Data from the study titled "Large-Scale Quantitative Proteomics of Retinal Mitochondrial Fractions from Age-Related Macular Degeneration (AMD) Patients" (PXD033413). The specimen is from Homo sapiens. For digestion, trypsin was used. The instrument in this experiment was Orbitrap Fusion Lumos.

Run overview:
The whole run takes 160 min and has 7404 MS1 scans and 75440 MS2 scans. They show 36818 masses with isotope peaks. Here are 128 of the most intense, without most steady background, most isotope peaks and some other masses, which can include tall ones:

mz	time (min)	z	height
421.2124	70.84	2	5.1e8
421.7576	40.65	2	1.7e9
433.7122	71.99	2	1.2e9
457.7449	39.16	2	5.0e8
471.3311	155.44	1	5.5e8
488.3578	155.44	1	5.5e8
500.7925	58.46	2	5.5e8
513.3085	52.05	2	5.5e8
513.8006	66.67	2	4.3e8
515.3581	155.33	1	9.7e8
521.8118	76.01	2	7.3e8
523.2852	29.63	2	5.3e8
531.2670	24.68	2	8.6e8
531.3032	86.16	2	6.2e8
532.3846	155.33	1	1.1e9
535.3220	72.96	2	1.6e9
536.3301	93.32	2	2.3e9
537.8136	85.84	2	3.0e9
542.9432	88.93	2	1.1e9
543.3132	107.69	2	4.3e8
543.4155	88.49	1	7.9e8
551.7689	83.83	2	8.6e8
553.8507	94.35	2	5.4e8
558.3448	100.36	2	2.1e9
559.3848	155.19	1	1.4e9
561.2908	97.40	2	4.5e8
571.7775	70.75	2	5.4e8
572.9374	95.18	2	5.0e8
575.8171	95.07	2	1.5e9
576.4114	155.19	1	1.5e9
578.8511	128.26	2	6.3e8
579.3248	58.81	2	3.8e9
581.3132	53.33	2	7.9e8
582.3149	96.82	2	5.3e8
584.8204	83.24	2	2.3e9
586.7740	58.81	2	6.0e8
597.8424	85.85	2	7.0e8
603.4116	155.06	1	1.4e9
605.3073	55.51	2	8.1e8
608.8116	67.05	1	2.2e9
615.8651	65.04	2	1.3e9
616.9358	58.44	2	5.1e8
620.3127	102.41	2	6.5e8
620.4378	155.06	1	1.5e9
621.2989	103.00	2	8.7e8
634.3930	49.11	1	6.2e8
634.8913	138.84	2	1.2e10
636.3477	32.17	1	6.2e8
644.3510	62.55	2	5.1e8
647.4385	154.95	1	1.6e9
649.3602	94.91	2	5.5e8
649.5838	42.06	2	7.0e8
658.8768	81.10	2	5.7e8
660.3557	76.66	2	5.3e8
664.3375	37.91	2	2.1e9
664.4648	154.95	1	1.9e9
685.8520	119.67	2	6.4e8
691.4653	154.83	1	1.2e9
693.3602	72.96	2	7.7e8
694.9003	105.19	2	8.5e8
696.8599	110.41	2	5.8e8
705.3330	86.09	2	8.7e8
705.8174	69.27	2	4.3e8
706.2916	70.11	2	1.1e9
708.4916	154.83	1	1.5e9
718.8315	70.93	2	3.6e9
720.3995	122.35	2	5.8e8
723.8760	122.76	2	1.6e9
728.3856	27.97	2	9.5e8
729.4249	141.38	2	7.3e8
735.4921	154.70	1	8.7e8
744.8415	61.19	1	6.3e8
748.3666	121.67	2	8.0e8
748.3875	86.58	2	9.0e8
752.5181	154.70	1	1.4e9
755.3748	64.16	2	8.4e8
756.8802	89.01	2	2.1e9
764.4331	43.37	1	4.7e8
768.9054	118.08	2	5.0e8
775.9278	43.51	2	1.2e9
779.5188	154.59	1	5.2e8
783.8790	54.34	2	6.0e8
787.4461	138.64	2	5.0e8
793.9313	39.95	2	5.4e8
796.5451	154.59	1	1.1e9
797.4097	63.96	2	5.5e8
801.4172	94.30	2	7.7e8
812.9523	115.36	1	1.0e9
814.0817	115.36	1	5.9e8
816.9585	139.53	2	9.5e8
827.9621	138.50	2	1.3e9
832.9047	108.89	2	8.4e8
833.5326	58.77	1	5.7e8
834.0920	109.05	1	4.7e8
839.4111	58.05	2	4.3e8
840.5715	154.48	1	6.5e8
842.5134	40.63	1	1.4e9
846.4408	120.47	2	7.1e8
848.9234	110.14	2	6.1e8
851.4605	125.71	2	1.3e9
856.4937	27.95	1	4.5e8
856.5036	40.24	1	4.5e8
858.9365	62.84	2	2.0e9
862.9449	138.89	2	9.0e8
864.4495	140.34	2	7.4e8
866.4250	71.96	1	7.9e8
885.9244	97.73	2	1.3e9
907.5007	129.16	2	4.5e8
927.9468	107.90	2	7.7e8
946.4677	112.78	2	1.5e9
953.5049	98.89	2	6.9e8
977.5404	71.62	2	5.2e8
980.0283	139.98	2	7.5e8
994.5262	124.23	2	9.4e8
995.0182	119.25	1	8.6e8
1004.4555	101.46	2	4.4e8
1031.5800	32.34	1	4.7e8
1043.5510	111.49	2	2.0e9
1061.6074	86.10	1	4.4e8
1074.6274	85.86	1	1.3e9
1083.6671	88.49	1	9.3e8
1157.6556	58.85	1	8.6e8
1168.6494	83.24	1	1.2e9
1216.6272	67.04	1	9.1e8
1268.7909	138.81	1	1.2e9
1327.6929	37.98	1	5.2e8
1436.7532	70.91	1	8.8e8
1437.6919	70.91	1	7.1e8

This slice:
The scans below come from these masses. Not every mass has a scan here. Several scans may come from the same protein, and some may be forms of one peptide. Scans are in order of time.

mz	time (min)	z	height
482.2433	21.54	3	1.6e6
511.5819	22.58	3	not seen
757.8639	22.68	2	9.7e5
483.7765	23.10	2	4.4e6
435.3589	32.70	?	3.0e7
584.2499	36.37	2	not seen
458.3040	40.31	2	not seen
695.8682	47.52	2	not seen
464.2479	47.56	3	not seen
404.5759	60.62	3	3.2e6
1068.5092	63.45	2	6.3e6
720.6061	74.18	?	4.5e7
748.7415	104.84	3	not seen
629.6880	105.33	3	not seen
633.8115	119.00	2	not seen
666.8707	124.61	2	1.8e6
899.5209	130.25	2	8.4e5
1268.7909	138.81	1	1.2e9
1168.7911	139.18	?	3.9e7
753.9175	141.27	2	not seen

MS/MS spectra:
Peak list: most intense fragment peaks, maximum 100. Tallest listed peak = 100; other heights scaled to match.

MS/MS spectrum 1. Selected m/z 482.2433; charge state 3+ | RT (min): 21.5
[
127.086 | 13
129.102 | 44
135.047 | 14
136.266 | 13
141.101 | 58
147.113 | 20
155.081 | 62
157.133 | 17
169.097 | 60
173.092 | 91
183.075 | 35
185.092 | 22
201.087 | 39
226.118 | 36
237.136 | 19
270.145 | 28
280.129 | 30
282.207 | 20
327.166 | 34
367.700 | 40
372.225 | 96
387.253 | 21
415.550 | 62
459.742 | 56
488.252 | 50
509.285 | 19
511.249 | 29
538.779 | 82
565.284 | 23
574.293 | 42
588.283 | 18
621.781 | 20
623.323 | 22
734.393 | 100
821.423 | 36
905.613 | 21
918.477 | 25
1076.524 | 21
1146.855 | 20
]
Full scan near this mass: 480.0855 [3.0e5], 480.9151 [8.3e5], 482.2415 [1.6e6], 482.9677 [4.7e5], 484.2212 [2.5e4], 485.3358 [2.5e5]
Fragment assignments:
- 147.113: y1
- 372.225: y3
- 509.285: y4
- 734.393: y6
- 367.700: y6(2+)
- 821.423: y7
- 918.477: y8
- 459.742: y8(2+)
- 488.252: y9(2+)
- 538.779: y10(2+)
- 574.293: y11(2+)
- 415.550: y12(3+)
- 201.087: b2
- 129.102: y1-H2O
- 183.075: b2-H2O
- 280.129: b3-H2O
- 173.092: a2
- 270.145: a3
- 127.086: GP-CO internal
- 141.101: AP-CO internal
- 155.081: GP internal
- 169.097: AP internal
- 185.092: PS internal
- 226.118: PQ internal
- 327.166: PATG internal
- 511.249: PATGPS internal
Peptide matches:
#1 EAPATGPSPQHPQK [very high, 99%]

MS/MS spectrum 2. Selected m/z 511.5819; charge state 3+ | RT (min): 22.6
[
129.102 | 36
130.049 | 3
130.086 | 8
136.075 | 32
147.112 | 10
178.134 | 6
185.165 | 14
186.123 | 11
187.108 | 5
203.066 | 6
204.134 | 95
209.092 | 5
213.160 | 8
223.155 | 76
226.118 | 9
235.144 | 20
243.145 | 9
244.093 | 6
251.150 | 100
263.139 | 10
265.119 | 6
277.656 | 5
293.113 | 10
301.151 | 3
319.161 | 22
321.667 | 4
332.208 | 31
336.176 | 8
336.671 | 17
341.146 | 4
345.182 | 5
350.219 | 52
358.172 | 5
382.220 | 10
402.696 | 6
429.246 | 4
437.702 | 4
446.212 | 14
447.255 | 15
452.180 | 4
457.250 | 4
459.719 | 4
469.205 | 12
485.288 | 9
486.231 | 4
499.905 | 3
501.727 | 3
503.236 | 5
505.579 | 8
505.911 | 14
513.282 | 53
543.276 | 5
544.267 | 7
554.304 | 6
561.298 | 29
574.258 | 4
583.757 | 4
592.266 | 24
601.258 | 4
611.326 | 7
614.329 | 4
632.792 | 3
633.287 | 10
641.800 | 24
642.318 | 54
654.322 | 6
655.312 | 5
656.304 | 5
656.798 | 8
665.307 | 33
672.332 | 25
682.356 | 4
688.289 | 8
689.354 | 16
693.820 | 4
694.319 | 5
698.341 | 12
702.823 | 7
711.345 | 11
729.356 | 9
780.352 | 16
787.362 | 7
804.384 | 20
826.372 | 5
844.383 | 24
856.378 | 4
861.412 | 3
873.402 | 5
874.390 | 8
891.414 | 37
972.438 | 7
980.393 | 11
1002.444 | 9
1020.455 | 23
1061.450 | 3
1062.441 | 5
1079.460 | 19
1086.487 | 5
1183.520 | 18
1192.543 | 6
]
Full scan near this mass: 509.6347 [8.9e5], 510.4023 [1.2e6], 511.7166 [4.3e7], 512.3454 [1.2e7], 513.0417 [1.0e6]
Fragment assignments:
- 147.112: y1
- 204.134: y2
- 319.161: y3
- 447.255: y4
- 561.298: y5
- 689.354: y6
- 345.182: y6(2+)
- 804.384: y7
- 402.696: y7(2+)
- 891.414: y8
- 446.212: y8(2+)
- 1020.455: y9
- 1183.520: y10
- 592.266: y10(2+)
- 641.800: y11(2+)
- 698.341: y12(2+)
- 251.150: b2
- 350.219: b3
- 513.282: b4
- 642.318: b5
- 321.667: b5(2+)
- 729.356: b6
- 844.383: b7
- 972.438: b8
- 1086.487: b9
- 665.307: b11(2+)
- 693.820: b12(2+)
- 129.102: y1-H2O
- 130.086: y1-NH3
- 186.123: y2-H2O
- 187.108: y2-NH3
- 301.151: y3-H2O
- 429.246: y4-H2O
- 544.267: y5-NH3
- 672.332: y6-NH3
- 336.176: y6-H2O(2+)
- 336.671: y6-NH3(2+)
- 787.362: y7-NH3
- 873.402: y8-H2O
- 874.390: y8-NH3
- 437.702: y8-NH3(2+)
- 1002.444: y9-H2O
- 501.727: y9-H2O(2+)
- 583.757: y10-NH3(2+)
- 632.792: y11-H2O(2+)
- 633.287: y11-NH3(2+)
- 332.208: b3-H2O
- 711.345: b6-H2O
- 826.372: b7-H2O
- 656.304: b11-H2O(2+)
- 656.798: b11-NH3(2+)
- 223.155: a2
- 485.288: a4
- 614.329: a5
- 505.579: p-H2O(3+)
- 505.911: p-NH3(3+)
- 185.165: LV-CO internal
- 203.066: SD internal
- 213.160: LV internal
- 235.144: VY-CO internal
- 243.145: NK internal
- 244.093: DQ internal
- 263.139: VY internal
- 265.119: YE-CO internal
- 293.113: YE internal
- 358.172: NKD internal
- 486.231: DQNK internal
- 136.075: Y immonium
- 694.319: b12(2+) isotope
Peptide matches:
#1 HLVYESDQNKDGK [very high, 99%]

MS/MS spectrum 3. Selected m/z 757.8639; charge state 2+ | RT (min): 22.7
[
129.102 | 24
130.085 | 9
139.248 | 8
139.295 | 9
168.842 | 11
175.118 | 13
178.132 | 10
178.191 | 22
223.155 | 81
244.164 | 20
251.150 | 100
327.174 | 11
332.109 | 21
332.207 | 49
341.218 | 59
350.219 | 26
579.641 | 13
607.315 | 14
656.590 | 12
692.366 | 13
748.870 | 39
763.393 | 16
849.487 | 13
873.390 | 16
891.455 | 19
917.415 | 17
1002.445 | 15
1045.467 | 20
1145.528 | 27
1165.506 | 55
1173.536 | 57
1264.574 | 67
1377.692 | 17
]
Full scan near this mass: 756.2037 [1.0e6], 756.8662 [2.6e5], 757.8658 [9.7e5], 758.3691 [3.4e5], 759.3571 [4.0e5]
Fragment assignments:
- 873.390: y8
- 1002.445: y9
- 1165.506: y10
- 1264.574: y11
- 251.150: b2
- 350.219: b3
- 129.102: y1-H2O
- 130.085: y1-NH3
- 332.207: b3-H2O
- 223.155: a2
- 748.870: p-H2O(2+)
Peptide matches:
#1 HLVYESD[-18.0106]QNKDGK [very low, 15%]
#2 HLVYESDQNKD[-18.0106]GK [very low, 15%]
#3 HLVYES[-18.0106]DQNKDGK [very low, 10%]
These differ only in where the modification sits.

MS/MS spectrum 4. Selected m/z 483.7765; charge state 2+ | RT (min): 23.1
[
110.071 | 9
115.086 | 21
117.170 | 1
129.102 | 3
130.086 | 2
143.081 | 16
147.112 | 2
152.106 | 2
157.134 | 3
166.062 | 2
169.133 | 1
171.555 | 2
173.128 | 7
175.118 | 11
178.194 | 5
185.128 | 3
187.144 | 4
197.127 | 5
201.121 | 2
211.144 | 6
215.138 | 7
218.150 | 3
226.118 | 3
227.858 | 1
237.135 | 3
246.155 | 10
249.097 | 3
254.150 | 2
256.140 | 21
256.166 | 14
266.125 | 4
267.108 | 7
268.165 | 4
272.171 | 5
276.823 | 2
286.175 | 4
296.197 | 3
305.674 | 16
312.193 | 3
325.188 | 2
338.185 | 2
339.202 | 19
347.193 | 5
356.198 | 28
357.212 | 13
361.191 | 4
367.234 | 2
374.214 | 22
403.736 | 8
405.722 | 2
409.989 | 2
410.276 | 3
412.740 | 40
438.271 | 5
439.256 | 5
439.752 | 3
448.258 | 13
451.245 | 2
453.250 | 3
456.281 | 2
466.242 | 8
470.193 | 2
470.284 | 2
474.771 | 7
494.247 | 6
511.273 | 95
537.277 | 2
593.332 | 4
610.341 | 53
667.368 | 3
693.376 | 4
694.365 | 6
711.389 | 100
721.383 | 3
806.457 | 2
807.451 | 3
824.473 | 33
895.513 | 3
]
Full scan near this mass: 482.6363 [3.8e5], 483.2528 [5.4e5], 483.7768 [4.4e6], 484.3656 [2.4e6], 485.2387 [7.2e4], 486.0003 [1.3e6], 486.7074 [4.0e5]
Fragment assignments:
- 175.118: y1
- 246.155: y2
- 374.214: y3
- 511.273: y4
- 256.140: y4(2+)
- 610.341: y5
- 305.674: y5(2+)
- 711.389: y6
- 356.198: y6(2+)
- 824.473: y7
- 412.740: y7(2+)
- 895.513: y8
- 448.258: y8(2+)
- 143.081: b2
- 256.166: b3
- 357.212: b4
- 456.281: b5
- 494.247: y4-NH3
- 693.376: y6-H2O
- 694.365: y6-NH3
- 347.193: y6-H2O(2+)
- 806.457: y7-H2O
- 807.451: y7-NH3
- 403.736: y7-H2O(2+)
- 439.256: y8-H2O(2+)
- 339.202: b4-H2O
- 438.271: b5-H2O
- 115.086: a2
- 474.771: p-H2O(2+)
- 157.134: AL-CO internal
- 185.128: AL internal
- 187.144: LT-CO internal
- 197.127: LT-H2O internal
- 215.138: LT internal
- 237.135: VH internal
- 266.125: HQ internal
- 268.165: ALT-H2O internal
- 286.175: ALT internal
- 338.185: TVH internal
- 466.242: TVHQ internal
- 110.071: H immonium
Peptide matches:
#1 AALTVHQAR [very high, 99%]

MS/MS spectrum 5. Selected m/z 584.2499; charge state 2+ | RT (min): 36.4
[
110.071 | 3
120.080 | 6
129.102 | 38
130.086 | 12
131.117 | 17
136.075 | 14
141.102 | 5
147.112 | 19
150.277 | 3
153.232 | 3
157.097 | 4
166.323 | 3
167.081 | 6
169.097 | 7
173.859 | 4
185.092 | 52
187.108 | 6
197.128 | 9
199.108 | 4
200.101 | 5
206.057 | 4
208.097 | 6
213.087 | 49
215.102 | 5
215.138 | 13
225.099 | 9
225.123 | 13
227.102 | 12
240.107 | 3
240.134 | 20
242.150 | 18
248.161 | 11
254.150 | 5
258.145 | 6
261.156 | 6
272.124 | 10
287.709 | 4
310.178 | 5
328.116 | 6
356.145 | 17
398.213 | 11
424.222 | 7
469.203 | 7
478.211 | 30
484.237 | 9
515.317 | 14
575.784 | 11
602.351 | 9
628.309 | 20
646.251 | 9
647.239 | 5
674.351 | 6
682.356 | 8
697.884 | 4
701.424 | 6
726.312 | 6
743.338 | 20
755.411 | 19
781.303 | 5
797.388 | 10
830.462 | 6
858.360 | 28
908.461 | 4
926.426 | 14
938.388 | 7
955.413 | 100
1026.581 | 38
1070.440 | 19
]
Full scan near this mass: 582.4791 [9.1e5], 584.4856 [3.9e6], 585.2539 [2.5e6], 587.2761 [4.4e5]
Fragment assignments:
- 147.112: y1
- 310.178: y2
- 424.222: y3
- 628.309: y5
- 743.338: y6
- 858.360: y7
- 955.413: y8
- 478.211: y8(2+)
- 1070.440: y9
- 213.087: b2
- 129.102: y1-H2O
- 130.086: y1-NH3
- 726.312: y6-NH3
- 938.388: y8-NH3
- 469.203: y8-H2O(2+)
- 185.092: a2
- 646.251: PDDGFN internal
- 120.080: F immonium
- 136.075: Y immonium
Peptide matches:
#1 PDPDDGFNYK [very high, 99%]

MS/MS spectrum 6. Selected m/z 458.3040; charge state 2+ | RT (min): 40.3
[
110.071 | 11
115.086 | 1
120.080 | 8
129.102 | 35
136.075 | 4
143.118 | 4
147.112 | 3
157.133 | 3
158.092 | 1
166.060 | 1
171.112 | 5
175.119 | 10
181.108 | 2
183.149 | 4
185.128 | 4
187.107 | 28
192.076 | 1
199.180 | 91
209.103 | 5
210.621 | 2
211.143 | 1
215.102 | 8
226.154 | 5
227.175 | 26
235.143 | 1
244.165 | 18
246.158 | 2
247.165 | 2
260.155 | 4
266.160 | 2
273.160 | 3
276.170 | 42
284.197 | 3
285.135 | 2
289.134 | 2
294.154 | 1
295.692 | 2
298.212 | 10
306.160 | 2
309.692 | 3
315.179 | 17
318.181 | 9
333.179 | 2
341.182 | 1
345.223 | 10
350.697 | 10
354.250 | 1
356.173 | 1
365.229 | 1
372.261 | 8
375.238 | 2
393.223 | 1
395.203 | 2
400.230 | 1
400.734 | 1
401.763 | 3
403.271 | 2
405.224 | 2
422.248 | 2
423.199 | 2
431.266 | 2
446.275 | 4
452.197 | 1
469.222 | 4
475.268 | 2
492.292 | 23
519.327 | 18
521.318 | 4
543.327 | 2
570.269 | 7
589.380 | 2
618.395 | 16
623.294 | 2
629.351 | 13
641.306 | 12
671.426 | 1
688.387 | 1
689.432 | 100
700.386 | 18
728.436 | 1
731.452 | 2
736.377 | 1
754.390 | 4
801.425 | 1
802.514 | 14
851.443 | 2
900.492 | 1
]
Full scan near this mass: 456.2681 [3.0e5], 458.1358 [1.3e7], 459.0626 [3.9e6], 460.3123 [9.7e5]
Fragment assignments:
- 147.112: y1
- 244.165: y2
- 372.261: y3
- 519.327: y4
- 618.395: y5
- 689.432: y6
- 345.223: y6(2+)
- 802.514: y7
- 401.763: y7(2+)
- 227.175: b2
- 298.212: b3
- 129.102: y1-H2O
- 226.154: y2-H2O
- 354.250: y3-H2O
- 199.180: a2
- 143.118: AV-CO internal
- 157.133: IA-CO internal
- 171.112: AV internal
- 185.128: IA internal
- 276.170: FK internal
- 284.197: IAV internal
- 318.181: AVF internal
- 375.238: VFK internal
- 431.266: IAVF internal
- 446.275: AVFK internal
- 120.080: F immonium
Peptide matches:
#1 IIAVFKPK [very high, 99%]
Probably mixed in: DVAHFGIR (2+, m/z 457.74): y1 175.119, b2 215.102, b4 423.199, y4 492.292, b5 570.269, y5 629.351, y6 700.386

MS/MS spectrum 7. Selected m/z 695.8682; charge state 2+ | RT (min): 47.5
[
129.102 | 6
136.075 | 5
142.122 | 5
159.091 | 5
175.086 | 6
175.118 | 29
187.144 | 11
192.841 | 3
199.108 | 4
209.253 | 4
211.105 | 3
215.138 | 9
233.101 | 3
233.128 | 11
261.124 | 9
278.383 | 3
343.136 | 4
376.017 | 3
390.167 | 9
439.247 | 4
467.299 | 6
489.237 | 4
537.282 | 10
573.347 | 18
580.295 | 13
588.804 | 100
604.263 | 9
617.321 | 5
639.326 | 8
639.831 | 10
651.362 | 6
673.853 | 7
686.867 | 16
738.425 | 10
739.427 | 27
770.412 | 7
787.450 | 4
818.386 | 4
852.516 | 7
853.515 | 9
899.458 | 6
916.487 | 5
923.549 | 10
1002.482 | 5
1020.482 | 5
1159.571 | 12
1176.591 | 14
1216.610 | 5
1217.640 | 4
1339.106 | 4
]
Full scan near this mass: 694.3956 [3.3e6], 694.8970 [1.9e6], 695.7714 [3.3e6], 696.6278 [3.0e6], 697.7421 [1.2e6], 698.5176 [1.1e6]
Fragment assignments:
- 175.118: y1
- 573.347: y4
- 787.450: y6
- 916.487: y7
- 1176.591: y9
- 588.804: y9(2+)
- 639.326: y10(2+)
- 215.138: b2
- 818.386: b7
- 1216.610: b10
- 770.412: y6-NH3
- 899.458: y7-NH3
- 1159.571: y9-NH3
- 580.295: y9-NH3(2+)
- 187.144: a2
- 686.867: p-H2O(2+)
- 199.108: TP internal
- 233.128: PY-CO internal
- 261.124: PY internal
- 390.167: PYE internal
- 604.263: PYEVD internal
- 136.075: Y immonium
- 639.831: y10(2+) isotope
Peptide matches:
#1 LTPYEVDELRR [very high, 99%]

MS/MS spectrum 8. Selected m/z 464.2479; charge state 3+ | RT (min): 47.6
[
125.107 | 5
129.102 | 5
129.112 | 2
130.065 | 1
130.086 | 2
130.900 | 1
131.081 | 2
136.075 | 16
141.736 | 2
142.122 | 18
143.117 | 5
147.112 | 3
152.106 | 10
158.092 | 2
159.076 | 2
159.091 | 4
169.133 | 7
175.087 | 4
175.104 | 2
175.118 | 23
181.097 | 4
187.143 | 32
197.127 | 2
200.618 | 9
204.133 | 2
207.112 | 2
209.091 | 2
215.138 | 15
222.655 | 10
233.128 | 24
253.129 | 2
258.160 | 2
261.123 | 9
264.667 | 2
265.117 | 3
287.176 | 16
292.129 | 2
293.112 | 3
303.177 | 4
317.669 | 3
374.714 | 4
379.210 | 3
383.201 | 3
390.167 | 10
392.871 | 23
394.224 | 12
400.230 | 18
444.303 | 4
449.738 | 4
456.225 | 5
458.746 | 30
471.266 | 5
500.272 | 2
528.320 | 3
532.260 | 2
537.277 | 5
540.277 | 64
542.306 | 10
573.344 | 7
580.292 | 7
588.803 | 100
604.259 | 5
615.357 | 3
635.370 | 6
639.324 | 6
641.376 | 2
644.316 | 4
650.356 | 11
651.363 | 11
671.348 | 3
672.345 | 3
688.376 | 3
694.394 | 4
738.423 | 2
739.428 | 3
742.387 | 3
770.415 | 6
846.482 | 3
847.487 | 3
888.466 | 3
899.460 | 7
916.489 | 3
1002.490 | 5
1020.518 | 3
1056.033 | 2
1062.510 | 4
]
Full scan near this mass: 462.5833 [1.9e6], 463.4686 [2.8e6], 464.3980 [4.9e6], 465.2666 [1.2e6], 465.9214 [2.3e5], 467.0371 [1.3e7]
Same neutral mass as scan 7, in a different charge state and at about the same time. Recurring here: scan 7's b2, y1, y4, y7, y9(2+) and y10(2+).
Fragment assignments:
- 175.118: y1
- 444.303: y3
- 222.655: y3(2+)
- 573.344: y4
- 287.176: y4(2+)
- 688.376: y5
- 394.224: y6(2+)
- 916.489: y7
- 458.746: y7(2+)
- 540.277: y8(2+)
- 588.803: y9(2+)
- 392.871: y9(3+)
- 639.324: y10(2+)
- 215.138: b2
- 158.092: y1-NH3
- 671.348: y5-NH3
- 770.415: y6-NH3
- 899.460: y7-NH3
- 449.738: y7-H2O(2+)
- 1062.510: y8-NH3
- 580.292: y9-NH3(2+)
- 197.127: b2-H2O
- 187.143: a2
- 233.128: PY-CO internal
- 261.123: PY internal
- 265.117: YE-CO internal
- 293.112: YE internal
- 390.167: PYE internal
- 604.259: PYEVD internal
- 129.112: R immonium
- 136.075: Y immonium
Peptide matches:
#1 LTPYEVDELRR [very high, 99%]
Probably mixed in: SALGHALPVAAPGAR (3+, m/z 463.26): b2 159.076, y3 303.177, y4 400.230, y5 471.266, b6 537.277, y6 542.306, y7 641.376, b7 650.356, y8 738.423, b9 846.482

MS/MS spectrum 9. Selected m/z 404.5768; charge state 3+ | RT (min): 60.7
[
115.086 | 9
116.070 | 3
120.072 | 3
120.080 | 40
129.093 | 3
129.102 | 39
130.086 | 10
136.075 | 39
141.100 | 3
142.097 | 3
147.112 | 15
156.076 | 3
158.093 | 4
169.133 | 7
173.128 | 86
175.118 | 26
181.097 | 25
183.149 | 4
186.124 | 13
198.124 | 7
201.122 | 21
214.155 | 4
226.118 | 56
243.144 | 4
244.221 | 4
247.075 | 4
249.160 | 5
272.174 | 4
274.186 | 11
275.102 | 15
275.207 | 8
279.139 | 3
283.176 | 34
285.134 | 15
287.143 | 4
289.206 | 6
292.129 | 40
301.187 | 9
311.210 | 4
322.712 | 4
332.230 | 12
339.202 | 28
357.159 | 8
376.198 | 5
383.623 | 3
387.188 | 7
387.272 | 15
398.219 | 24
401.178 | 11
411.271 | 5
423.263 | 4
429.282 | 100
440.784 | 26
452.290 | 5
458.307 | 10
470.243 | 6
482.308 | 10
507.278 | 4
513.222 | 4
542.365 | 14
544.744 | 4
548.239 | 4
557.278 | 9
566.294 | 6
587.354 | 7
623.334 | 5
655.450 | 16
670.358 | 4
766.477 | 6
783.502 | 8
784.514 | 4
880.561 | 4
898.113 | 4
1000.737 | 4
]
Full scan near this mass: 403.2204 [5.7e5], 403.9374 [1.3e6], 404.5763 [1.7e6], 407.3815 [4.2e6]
Fragment assignments:
- 147.112: y1
- 275.207: y2
- 332.230: y3
- 429.282: y4
- 542.365: y5
- 655.450: y6
- 783.502: y7
- 880.561: y8
- 440.784: y8(2+)
- 201.122: b2
- 557.278: b5
- 670.358: b6
- 129.102: y1-H2O
- 130.086: y1-NH3
- 411.271: y4-H2O
- 766.477: y7-NH3
- 173.128: a2
- 283.176: PGK internal
- 339.202: PQI internal
- 357.159: MPQ internal
- 470.243: LMPQ internal
Peptide matches:
#1 SLMPQIIPGKK [very high, 99%]

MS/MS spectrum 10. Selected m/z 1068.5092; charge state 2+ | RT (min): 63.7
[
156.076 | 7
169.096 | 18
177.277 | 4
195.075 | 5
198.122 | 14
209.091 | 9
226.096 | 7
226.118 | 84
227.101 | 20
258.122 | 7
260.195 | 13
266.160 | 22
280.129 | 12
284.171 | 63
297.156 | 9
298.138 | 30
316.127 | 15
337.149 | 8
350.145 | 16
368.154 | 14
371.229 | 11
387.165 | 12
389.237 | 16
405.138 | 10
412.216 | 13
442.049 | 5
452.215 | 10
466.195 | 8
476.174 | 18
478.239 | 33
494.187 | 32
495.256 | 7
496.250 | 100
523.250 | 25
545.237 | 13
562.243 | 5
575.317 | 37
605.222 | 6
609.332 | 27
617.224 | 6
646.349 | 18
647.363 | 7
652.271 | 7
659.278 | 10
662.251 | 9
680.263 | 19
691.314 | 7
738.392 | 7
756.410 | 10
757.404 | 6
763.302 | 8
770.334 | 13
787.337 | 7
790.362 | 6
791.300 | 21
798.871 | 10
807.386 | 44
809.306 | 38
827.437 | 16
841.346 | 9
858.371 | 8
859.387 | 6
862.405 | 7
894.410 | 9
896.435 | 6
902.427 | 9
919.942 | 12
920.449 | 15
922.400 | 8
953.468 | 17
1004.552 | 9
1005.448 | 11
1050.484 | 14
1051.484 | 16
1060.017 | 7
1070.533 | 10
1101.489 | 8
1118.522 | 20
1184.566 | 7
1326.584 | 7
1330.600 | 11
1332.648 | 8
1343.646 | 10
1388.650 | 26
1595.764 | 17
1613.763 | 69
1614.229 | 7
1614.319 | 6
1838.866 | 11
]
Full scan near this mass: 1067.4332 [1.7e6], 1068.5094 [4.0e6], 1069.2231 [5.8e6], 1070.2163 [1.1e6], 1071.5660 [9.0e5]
Fragment assignments:
- 284.171: y2
- 496.250: y4
- 609.332: y5
- 827.437: y7
- 1184.566: y10
- 1388.650: y12
- 1613.763: y14
- 807.386: y14(2+)
- 1838.866: y16
- 919.942: y16(2+)
- 169.096: b2
- 298.138: b3
- 523.250: b5
- 266.160: y2-H2O
- 478.239: y4-H2O
- 738.392: y6-H2O
- 1595.764: y14-H2O
- 798.871: y14-NH3(2+)
- 862.405: y15-H2O(2+)
- 280.129: b3-H2O
- 495.256: a5
- 350.145: PDH internal
- 452.215: PEPQ internal
- 659.278: PQGFDN internal
- 920.449: y16(2+) isotope
Peptide matches:
#1 APEPQPQGFDNQAFLPDHK [very high, 99%]

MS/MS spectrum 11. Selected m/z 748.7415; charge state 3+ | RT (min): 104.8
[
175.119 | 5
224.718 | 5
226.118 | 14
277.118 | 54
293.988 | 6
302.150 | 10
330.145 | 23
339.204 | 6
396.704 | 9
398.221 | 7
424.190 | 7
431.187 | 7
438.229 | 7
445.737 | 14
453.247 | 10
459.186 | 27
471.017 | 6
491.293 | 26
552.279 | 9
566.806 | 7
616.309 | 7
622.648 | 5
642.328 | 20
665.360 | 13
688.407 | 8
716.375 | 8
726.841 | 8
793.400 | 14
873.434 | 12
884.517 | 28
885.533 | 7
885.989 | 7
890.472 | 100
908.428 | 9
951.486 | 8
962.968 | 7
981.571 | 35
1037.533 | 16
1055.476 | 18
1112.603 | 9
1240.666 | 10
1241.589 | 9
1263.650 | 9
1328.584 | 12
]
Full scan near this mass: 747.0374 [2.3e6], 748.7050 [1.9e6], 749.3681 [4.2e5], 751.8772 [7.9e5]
Fragment assignments:
- 175.119: y1
- 688.407: y6
- 884.517: y8
- 981.571: y9
- 491.293: y9(2+)
- 1112.603: y10
- 1240.666: y11
- 396.704: b7(2+)
- 453.247: b8(2+)
- 566.806: b10(2+)
- 1263.650: b11
Peptide matches:
#1 DNKSPLHLVQMPPVIVETAR [high, 90%]

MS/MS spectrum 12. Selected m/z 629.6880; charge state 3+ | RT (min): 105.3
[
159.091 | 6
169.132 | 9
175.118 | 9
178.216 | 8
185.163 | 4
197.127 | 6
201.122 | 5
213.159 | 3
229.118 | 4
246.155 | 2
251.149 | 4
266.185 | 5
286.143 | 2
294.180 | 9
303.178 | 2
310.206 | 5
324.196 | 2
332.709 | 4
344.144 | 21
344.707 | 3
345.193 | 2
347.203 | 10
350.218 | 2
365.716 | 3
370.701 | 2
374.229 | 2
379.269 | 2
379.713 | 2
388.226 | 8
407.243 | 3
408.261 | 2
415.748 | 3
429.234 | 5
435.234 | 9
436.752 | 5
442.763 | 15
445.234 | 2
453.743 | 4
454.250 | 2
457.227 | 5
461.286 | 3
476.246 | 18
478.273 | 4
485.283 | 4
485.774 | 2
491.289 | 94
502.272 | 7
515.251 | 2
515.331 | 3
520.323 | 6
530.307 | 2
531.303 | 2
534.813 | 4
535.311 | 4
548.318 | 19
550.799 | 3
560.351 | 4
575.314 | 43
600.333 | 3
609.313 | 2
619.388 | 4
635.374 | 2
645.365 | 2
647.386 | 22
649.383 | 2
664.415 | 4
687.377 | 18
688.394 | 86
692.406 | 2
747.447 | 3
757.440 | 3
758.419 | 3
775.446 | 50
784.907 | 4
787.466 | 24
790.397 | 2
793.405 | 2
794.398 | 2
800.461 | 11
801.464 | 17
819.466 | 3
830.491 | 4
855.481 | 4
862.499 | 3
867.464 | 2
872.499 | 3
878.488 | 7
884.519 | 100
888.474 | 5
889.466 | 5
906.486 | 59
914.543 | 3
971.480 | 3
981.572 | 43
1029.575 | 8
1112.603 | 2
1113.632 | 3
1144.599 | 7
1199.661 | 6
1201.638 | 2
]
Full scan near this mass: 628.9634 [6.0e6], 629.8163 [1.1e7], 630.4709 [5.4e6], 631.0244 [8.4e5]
Relative to scan 11, this peptide measures about 357.16 Da lighter. Recurring here: that scan's y1, y6, y8, y9, y9(2+) and y10. Shifted by that mass, divided by the ion's charge: scan 11's b10(2+) to 388.226 (b7(2+) here), b11 to 906.486 (b8 here).
Fragment assignments:
- 175.118: y1
- 246.155: y2
- 347.203: y3
- 476.246: y4
- 575.314: y5
- 688.394: y6
- 787.466: y7
- 884.519: y8
- 442.763: y8(2+)
- 981.572: y9
- 491.289: y9(2+)
- 1112.603: y10
- 435.234: b4
- 548.318: b5
- 647.386: b6
- 324.196: b6(2+)
- 775.446: b7
- 388.226: b7(2+)
- 906.486: b8
- 453.743: b8(2+)
- 502.272: b9(2+)
- 550.799: b10(2+)
- 1199.661: b11
- 600.333: b11(2+)
- 530.307: b5-H2O
- 757.440: b7-H2O
- 758.419: b7-NH3
- 379.713: b7-NH3(2+)
- 888.474: b8-H2O
- 889.466: b8-NH3
- 445.234: b8-NH3(2+)
- 520.323: a5
- 619.388: a6
- 747.447: a7
- 878.488: a8
- 169.132: PV-CO internal
- 185.163: LV-CO internal
- 197.127: PV internal
- 201.122: VE-CO internal
- 213.159: LV internal
- 229.118: VE internal
- 251.149: LH internal
- 294.180: PPV internal
- 350.218: HLV internal
- 461.286: PLHL internal
- 478.273: HLVQ internal
- 560.351: PLHLV internal
- 635.374: PPVIVE internal
Peptide matches:
#1 SPLHLVQMPPVIVETAR [very high, 99%]

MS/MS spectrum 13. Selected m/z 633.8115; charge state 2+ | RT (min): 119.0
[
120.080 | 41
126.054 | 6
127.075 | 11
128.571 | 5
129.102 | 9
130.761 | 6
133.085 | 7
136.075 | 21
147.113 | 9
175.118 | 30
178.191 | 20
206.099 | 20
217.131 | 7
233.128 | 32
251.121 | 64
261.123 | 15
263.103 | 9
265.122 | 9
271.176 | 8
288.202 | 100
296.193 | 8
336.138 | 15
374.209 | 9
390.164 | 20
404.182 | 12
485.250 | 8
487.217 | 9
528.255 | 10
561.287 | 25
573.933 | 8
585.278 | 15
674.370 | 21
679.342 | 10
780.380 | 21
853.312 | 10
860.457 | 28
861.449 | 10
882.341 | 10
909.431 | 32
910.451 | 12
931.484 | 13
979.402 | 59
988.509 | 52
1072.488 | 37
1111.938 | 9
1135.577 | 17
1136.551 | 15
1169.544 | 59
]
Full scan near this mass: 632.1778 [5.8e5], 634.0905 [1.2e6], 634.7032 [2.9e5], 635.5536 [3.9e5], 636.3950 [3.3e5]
Fragment assignments:
- 147.113: y1
- 561.287: y5
- 674.370: y6
- 860.457: y7
- 931.484: y8
- 988.509: y9
- 1135.577: y10
- 336.138: b3
- 129.102: y1-H2O
- 251.121: a2
- 120.080: F immonium
Peptide matches:
#1 MFGAWLGELDK [very high, 99%]

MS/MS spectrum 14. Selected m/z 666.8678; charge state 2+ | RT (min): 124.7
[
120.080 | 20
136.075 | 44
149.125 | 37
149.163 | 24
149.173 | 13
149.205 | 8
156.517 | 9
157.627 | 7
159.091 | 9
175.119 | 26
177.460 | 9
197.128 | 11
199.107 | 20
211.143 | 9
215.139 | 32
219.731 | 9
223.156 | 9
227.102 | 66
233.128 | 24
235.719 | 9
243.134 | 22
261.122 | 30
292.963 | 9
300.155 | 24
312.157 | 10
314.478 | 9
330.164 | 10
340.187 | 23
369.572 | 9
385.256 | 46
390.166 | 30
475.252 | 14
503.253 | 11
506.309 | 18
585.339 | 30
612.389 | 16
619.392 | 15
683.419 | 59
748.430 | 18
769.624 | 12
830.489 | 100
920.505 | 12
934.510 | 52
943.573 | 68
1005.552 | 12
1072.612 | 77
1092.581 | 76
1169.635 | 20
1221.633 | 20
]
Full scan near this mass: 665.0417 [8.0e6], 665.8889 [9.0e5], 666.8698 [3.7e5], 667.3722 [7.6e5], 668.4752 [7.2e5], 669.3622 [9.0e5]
Fragment assignments:
- 175.119: y1
- 385.256: y3
- 612.389: y5
- 683.419: y6
- 830.489: y7
- 943.573: y8
- 1072.612: y9
- 585.339: y10(2+)
- 261.122: b2
- 390.166: b3
- 503.253: b4
- 233.128: a2
- 475.252: a4
- 199.107: PE-CO internal
- 211.143: LP internal
- 227.102: PE internal
- 340.187: PEL internal
- 120.080: F immonium
- 136.075: Y immonium
Peptide matches:
#1 YPELFANLPIR [very high, 99%]
Probably mixed in: LESAWEIAFIR (2+, m/z 667.86): b2 243.134, b3 330.164, y4 506.309, y5 619.392, y6 748.430, y7 934.510, y8 1005.552, y9 1092.581, y10 1221.633

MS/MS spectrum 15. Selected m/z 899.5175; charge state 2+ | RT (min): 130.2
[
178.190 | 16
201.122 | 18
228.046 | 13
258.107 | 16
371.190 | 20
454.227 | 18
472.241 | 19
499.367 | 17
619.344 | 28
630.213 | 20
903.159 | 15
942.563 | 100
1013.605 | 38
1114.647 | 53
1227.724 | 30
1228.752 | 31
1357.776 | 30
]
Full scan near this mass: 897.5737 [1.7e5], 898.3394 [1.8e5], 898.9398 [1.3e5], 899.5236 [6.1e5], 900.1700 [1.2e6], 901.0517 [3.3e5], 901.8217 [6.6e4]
Fragment assignments:
- 619.344: y6
- 942.563: y9
- 1013.605: y10
- 1114.647: y11
- 1227.724: y12
- 201.122: b2
- 258.107: QE internal
- 371.190: IQE internal
- 472.241: TIQE internal
Peptide matches:
#1 VTIQELTAPLLTTAQAK [high, 90%]

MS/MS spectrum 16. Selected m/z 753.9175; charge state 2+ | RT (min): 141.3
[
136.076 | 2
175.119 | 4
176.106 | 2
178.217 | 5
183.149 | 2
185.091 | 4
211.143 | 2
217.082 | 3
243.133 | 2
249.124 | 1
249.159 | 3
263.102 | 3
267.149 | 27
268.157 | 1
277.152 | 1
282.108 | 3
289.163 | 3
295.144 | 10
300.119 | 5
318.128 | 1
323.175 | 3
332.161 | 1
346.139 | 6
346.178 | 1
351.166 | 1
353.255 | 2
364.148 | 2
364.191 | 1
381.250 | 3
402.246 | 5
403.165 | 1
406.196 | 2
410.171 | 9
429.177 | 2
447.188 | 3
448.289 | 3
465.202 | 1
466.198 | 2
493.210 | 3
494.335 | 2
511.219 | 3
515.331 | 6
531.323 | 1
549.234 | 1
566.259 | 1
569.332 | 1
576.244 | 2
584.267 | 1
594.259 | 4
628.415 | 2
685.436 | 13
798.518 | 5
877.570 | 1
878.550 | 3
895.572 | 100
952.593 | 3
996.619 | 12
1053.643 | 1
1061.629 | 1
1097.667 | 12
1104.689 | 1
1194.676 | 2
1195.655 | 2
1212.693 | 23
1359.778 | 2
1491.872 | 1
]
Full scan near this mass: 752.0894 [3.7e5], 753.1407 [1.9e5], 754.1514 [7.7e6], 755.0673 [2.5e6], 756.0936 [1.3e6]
Fragment assignments:
- 175.119: y1
- 289.163: y2
- 402.246: y3
- 515.331: y4
- 628.415: y5
- 685.436: y6
- 798.518: y7
- 895.572: y8
- 448.289: y8(2+)
- 996.619: y9
- 1097.667: y10
- 1212.693: y11
- 295.144: b2
- 410.171: b3
- 511.219: b4
- 878.550: y8-NH3
- 1194.676: y11-H2O
- 493.210: b4-H2O
- 594.259: b5-H2O
- 267.149: a2
- 183.149: PL-CO internal
- 211.143: PL internal
- 217.082: DT internal
- 263.102: FD internal
- 300.119: DTT-H2O internal
- 318.128: DTT internal
- 346.139: FDT-H2O internal
- 364.148: FDT internal
- 381.250: PLGL internal
- 465.202: FDTT internal
- 494.335: PLGLI internal
Peptide matches:
#1 FFDTTPLGLILNR [very high, 99%]

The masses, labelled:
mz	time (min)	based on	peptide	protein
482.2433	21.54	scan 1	EAPATGPSPQHPQK	SHARPIN
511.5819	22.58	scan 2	HLVYESDQNKDGK	CALU
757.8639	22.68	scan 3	HLVYESD[-18.0106]QNKDGK (only a guess)	CALU, if the peptide is right
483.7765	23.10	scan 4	AALTVHQAR	RUSF1
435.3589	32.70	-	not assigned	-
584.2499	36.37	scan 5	PDPDDGFNYK	CALU
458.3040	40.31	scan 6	IIAVFKPK	PI4K2A
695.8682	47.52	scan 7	LTPYEVDELRR	DDX17
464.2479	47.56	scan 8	LTPYEVDELRR	DDX17
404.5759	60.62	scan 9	SLMPQIIPGKK	TMTC3
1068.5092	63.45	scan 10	APEPQPQGFDNQAFLPDHK	CDHR5
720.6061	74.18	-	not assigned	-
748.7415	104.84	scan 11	DNKSPLHLVQMPPVIVETAR	PI4K2A
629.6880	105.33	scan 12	SPLHLVQMPPVIVETAR	PI4K2A
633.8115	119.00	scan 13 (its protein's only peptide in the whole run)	MFGAWLGELDK	RAPH1 (rests on one peptide)
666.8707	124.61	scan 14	YPELFANLPIR	PEX1
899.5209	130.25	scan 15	VTIQELTAPLLTTAQAK	BECN1
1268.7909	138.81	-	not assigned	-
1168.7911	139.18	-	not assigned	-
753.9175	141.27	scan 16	FFDTTPLGLILNR	ABCC9

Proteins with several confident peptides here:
- Scans 2 and 5: 2 peptides of Calumenin (CALU, O43852). These scans cover residues 141-150 and 272-284 of its 315 residues. Scan 3 may belong here too.
- Scans 6, 11 and 12: 3 peptides of Phosphatidylinositol 4-kinase type 2-alpha (PI4K2A, Q9BTU6). These scans cover residues 147-154 and 436-455 of its 479 residues.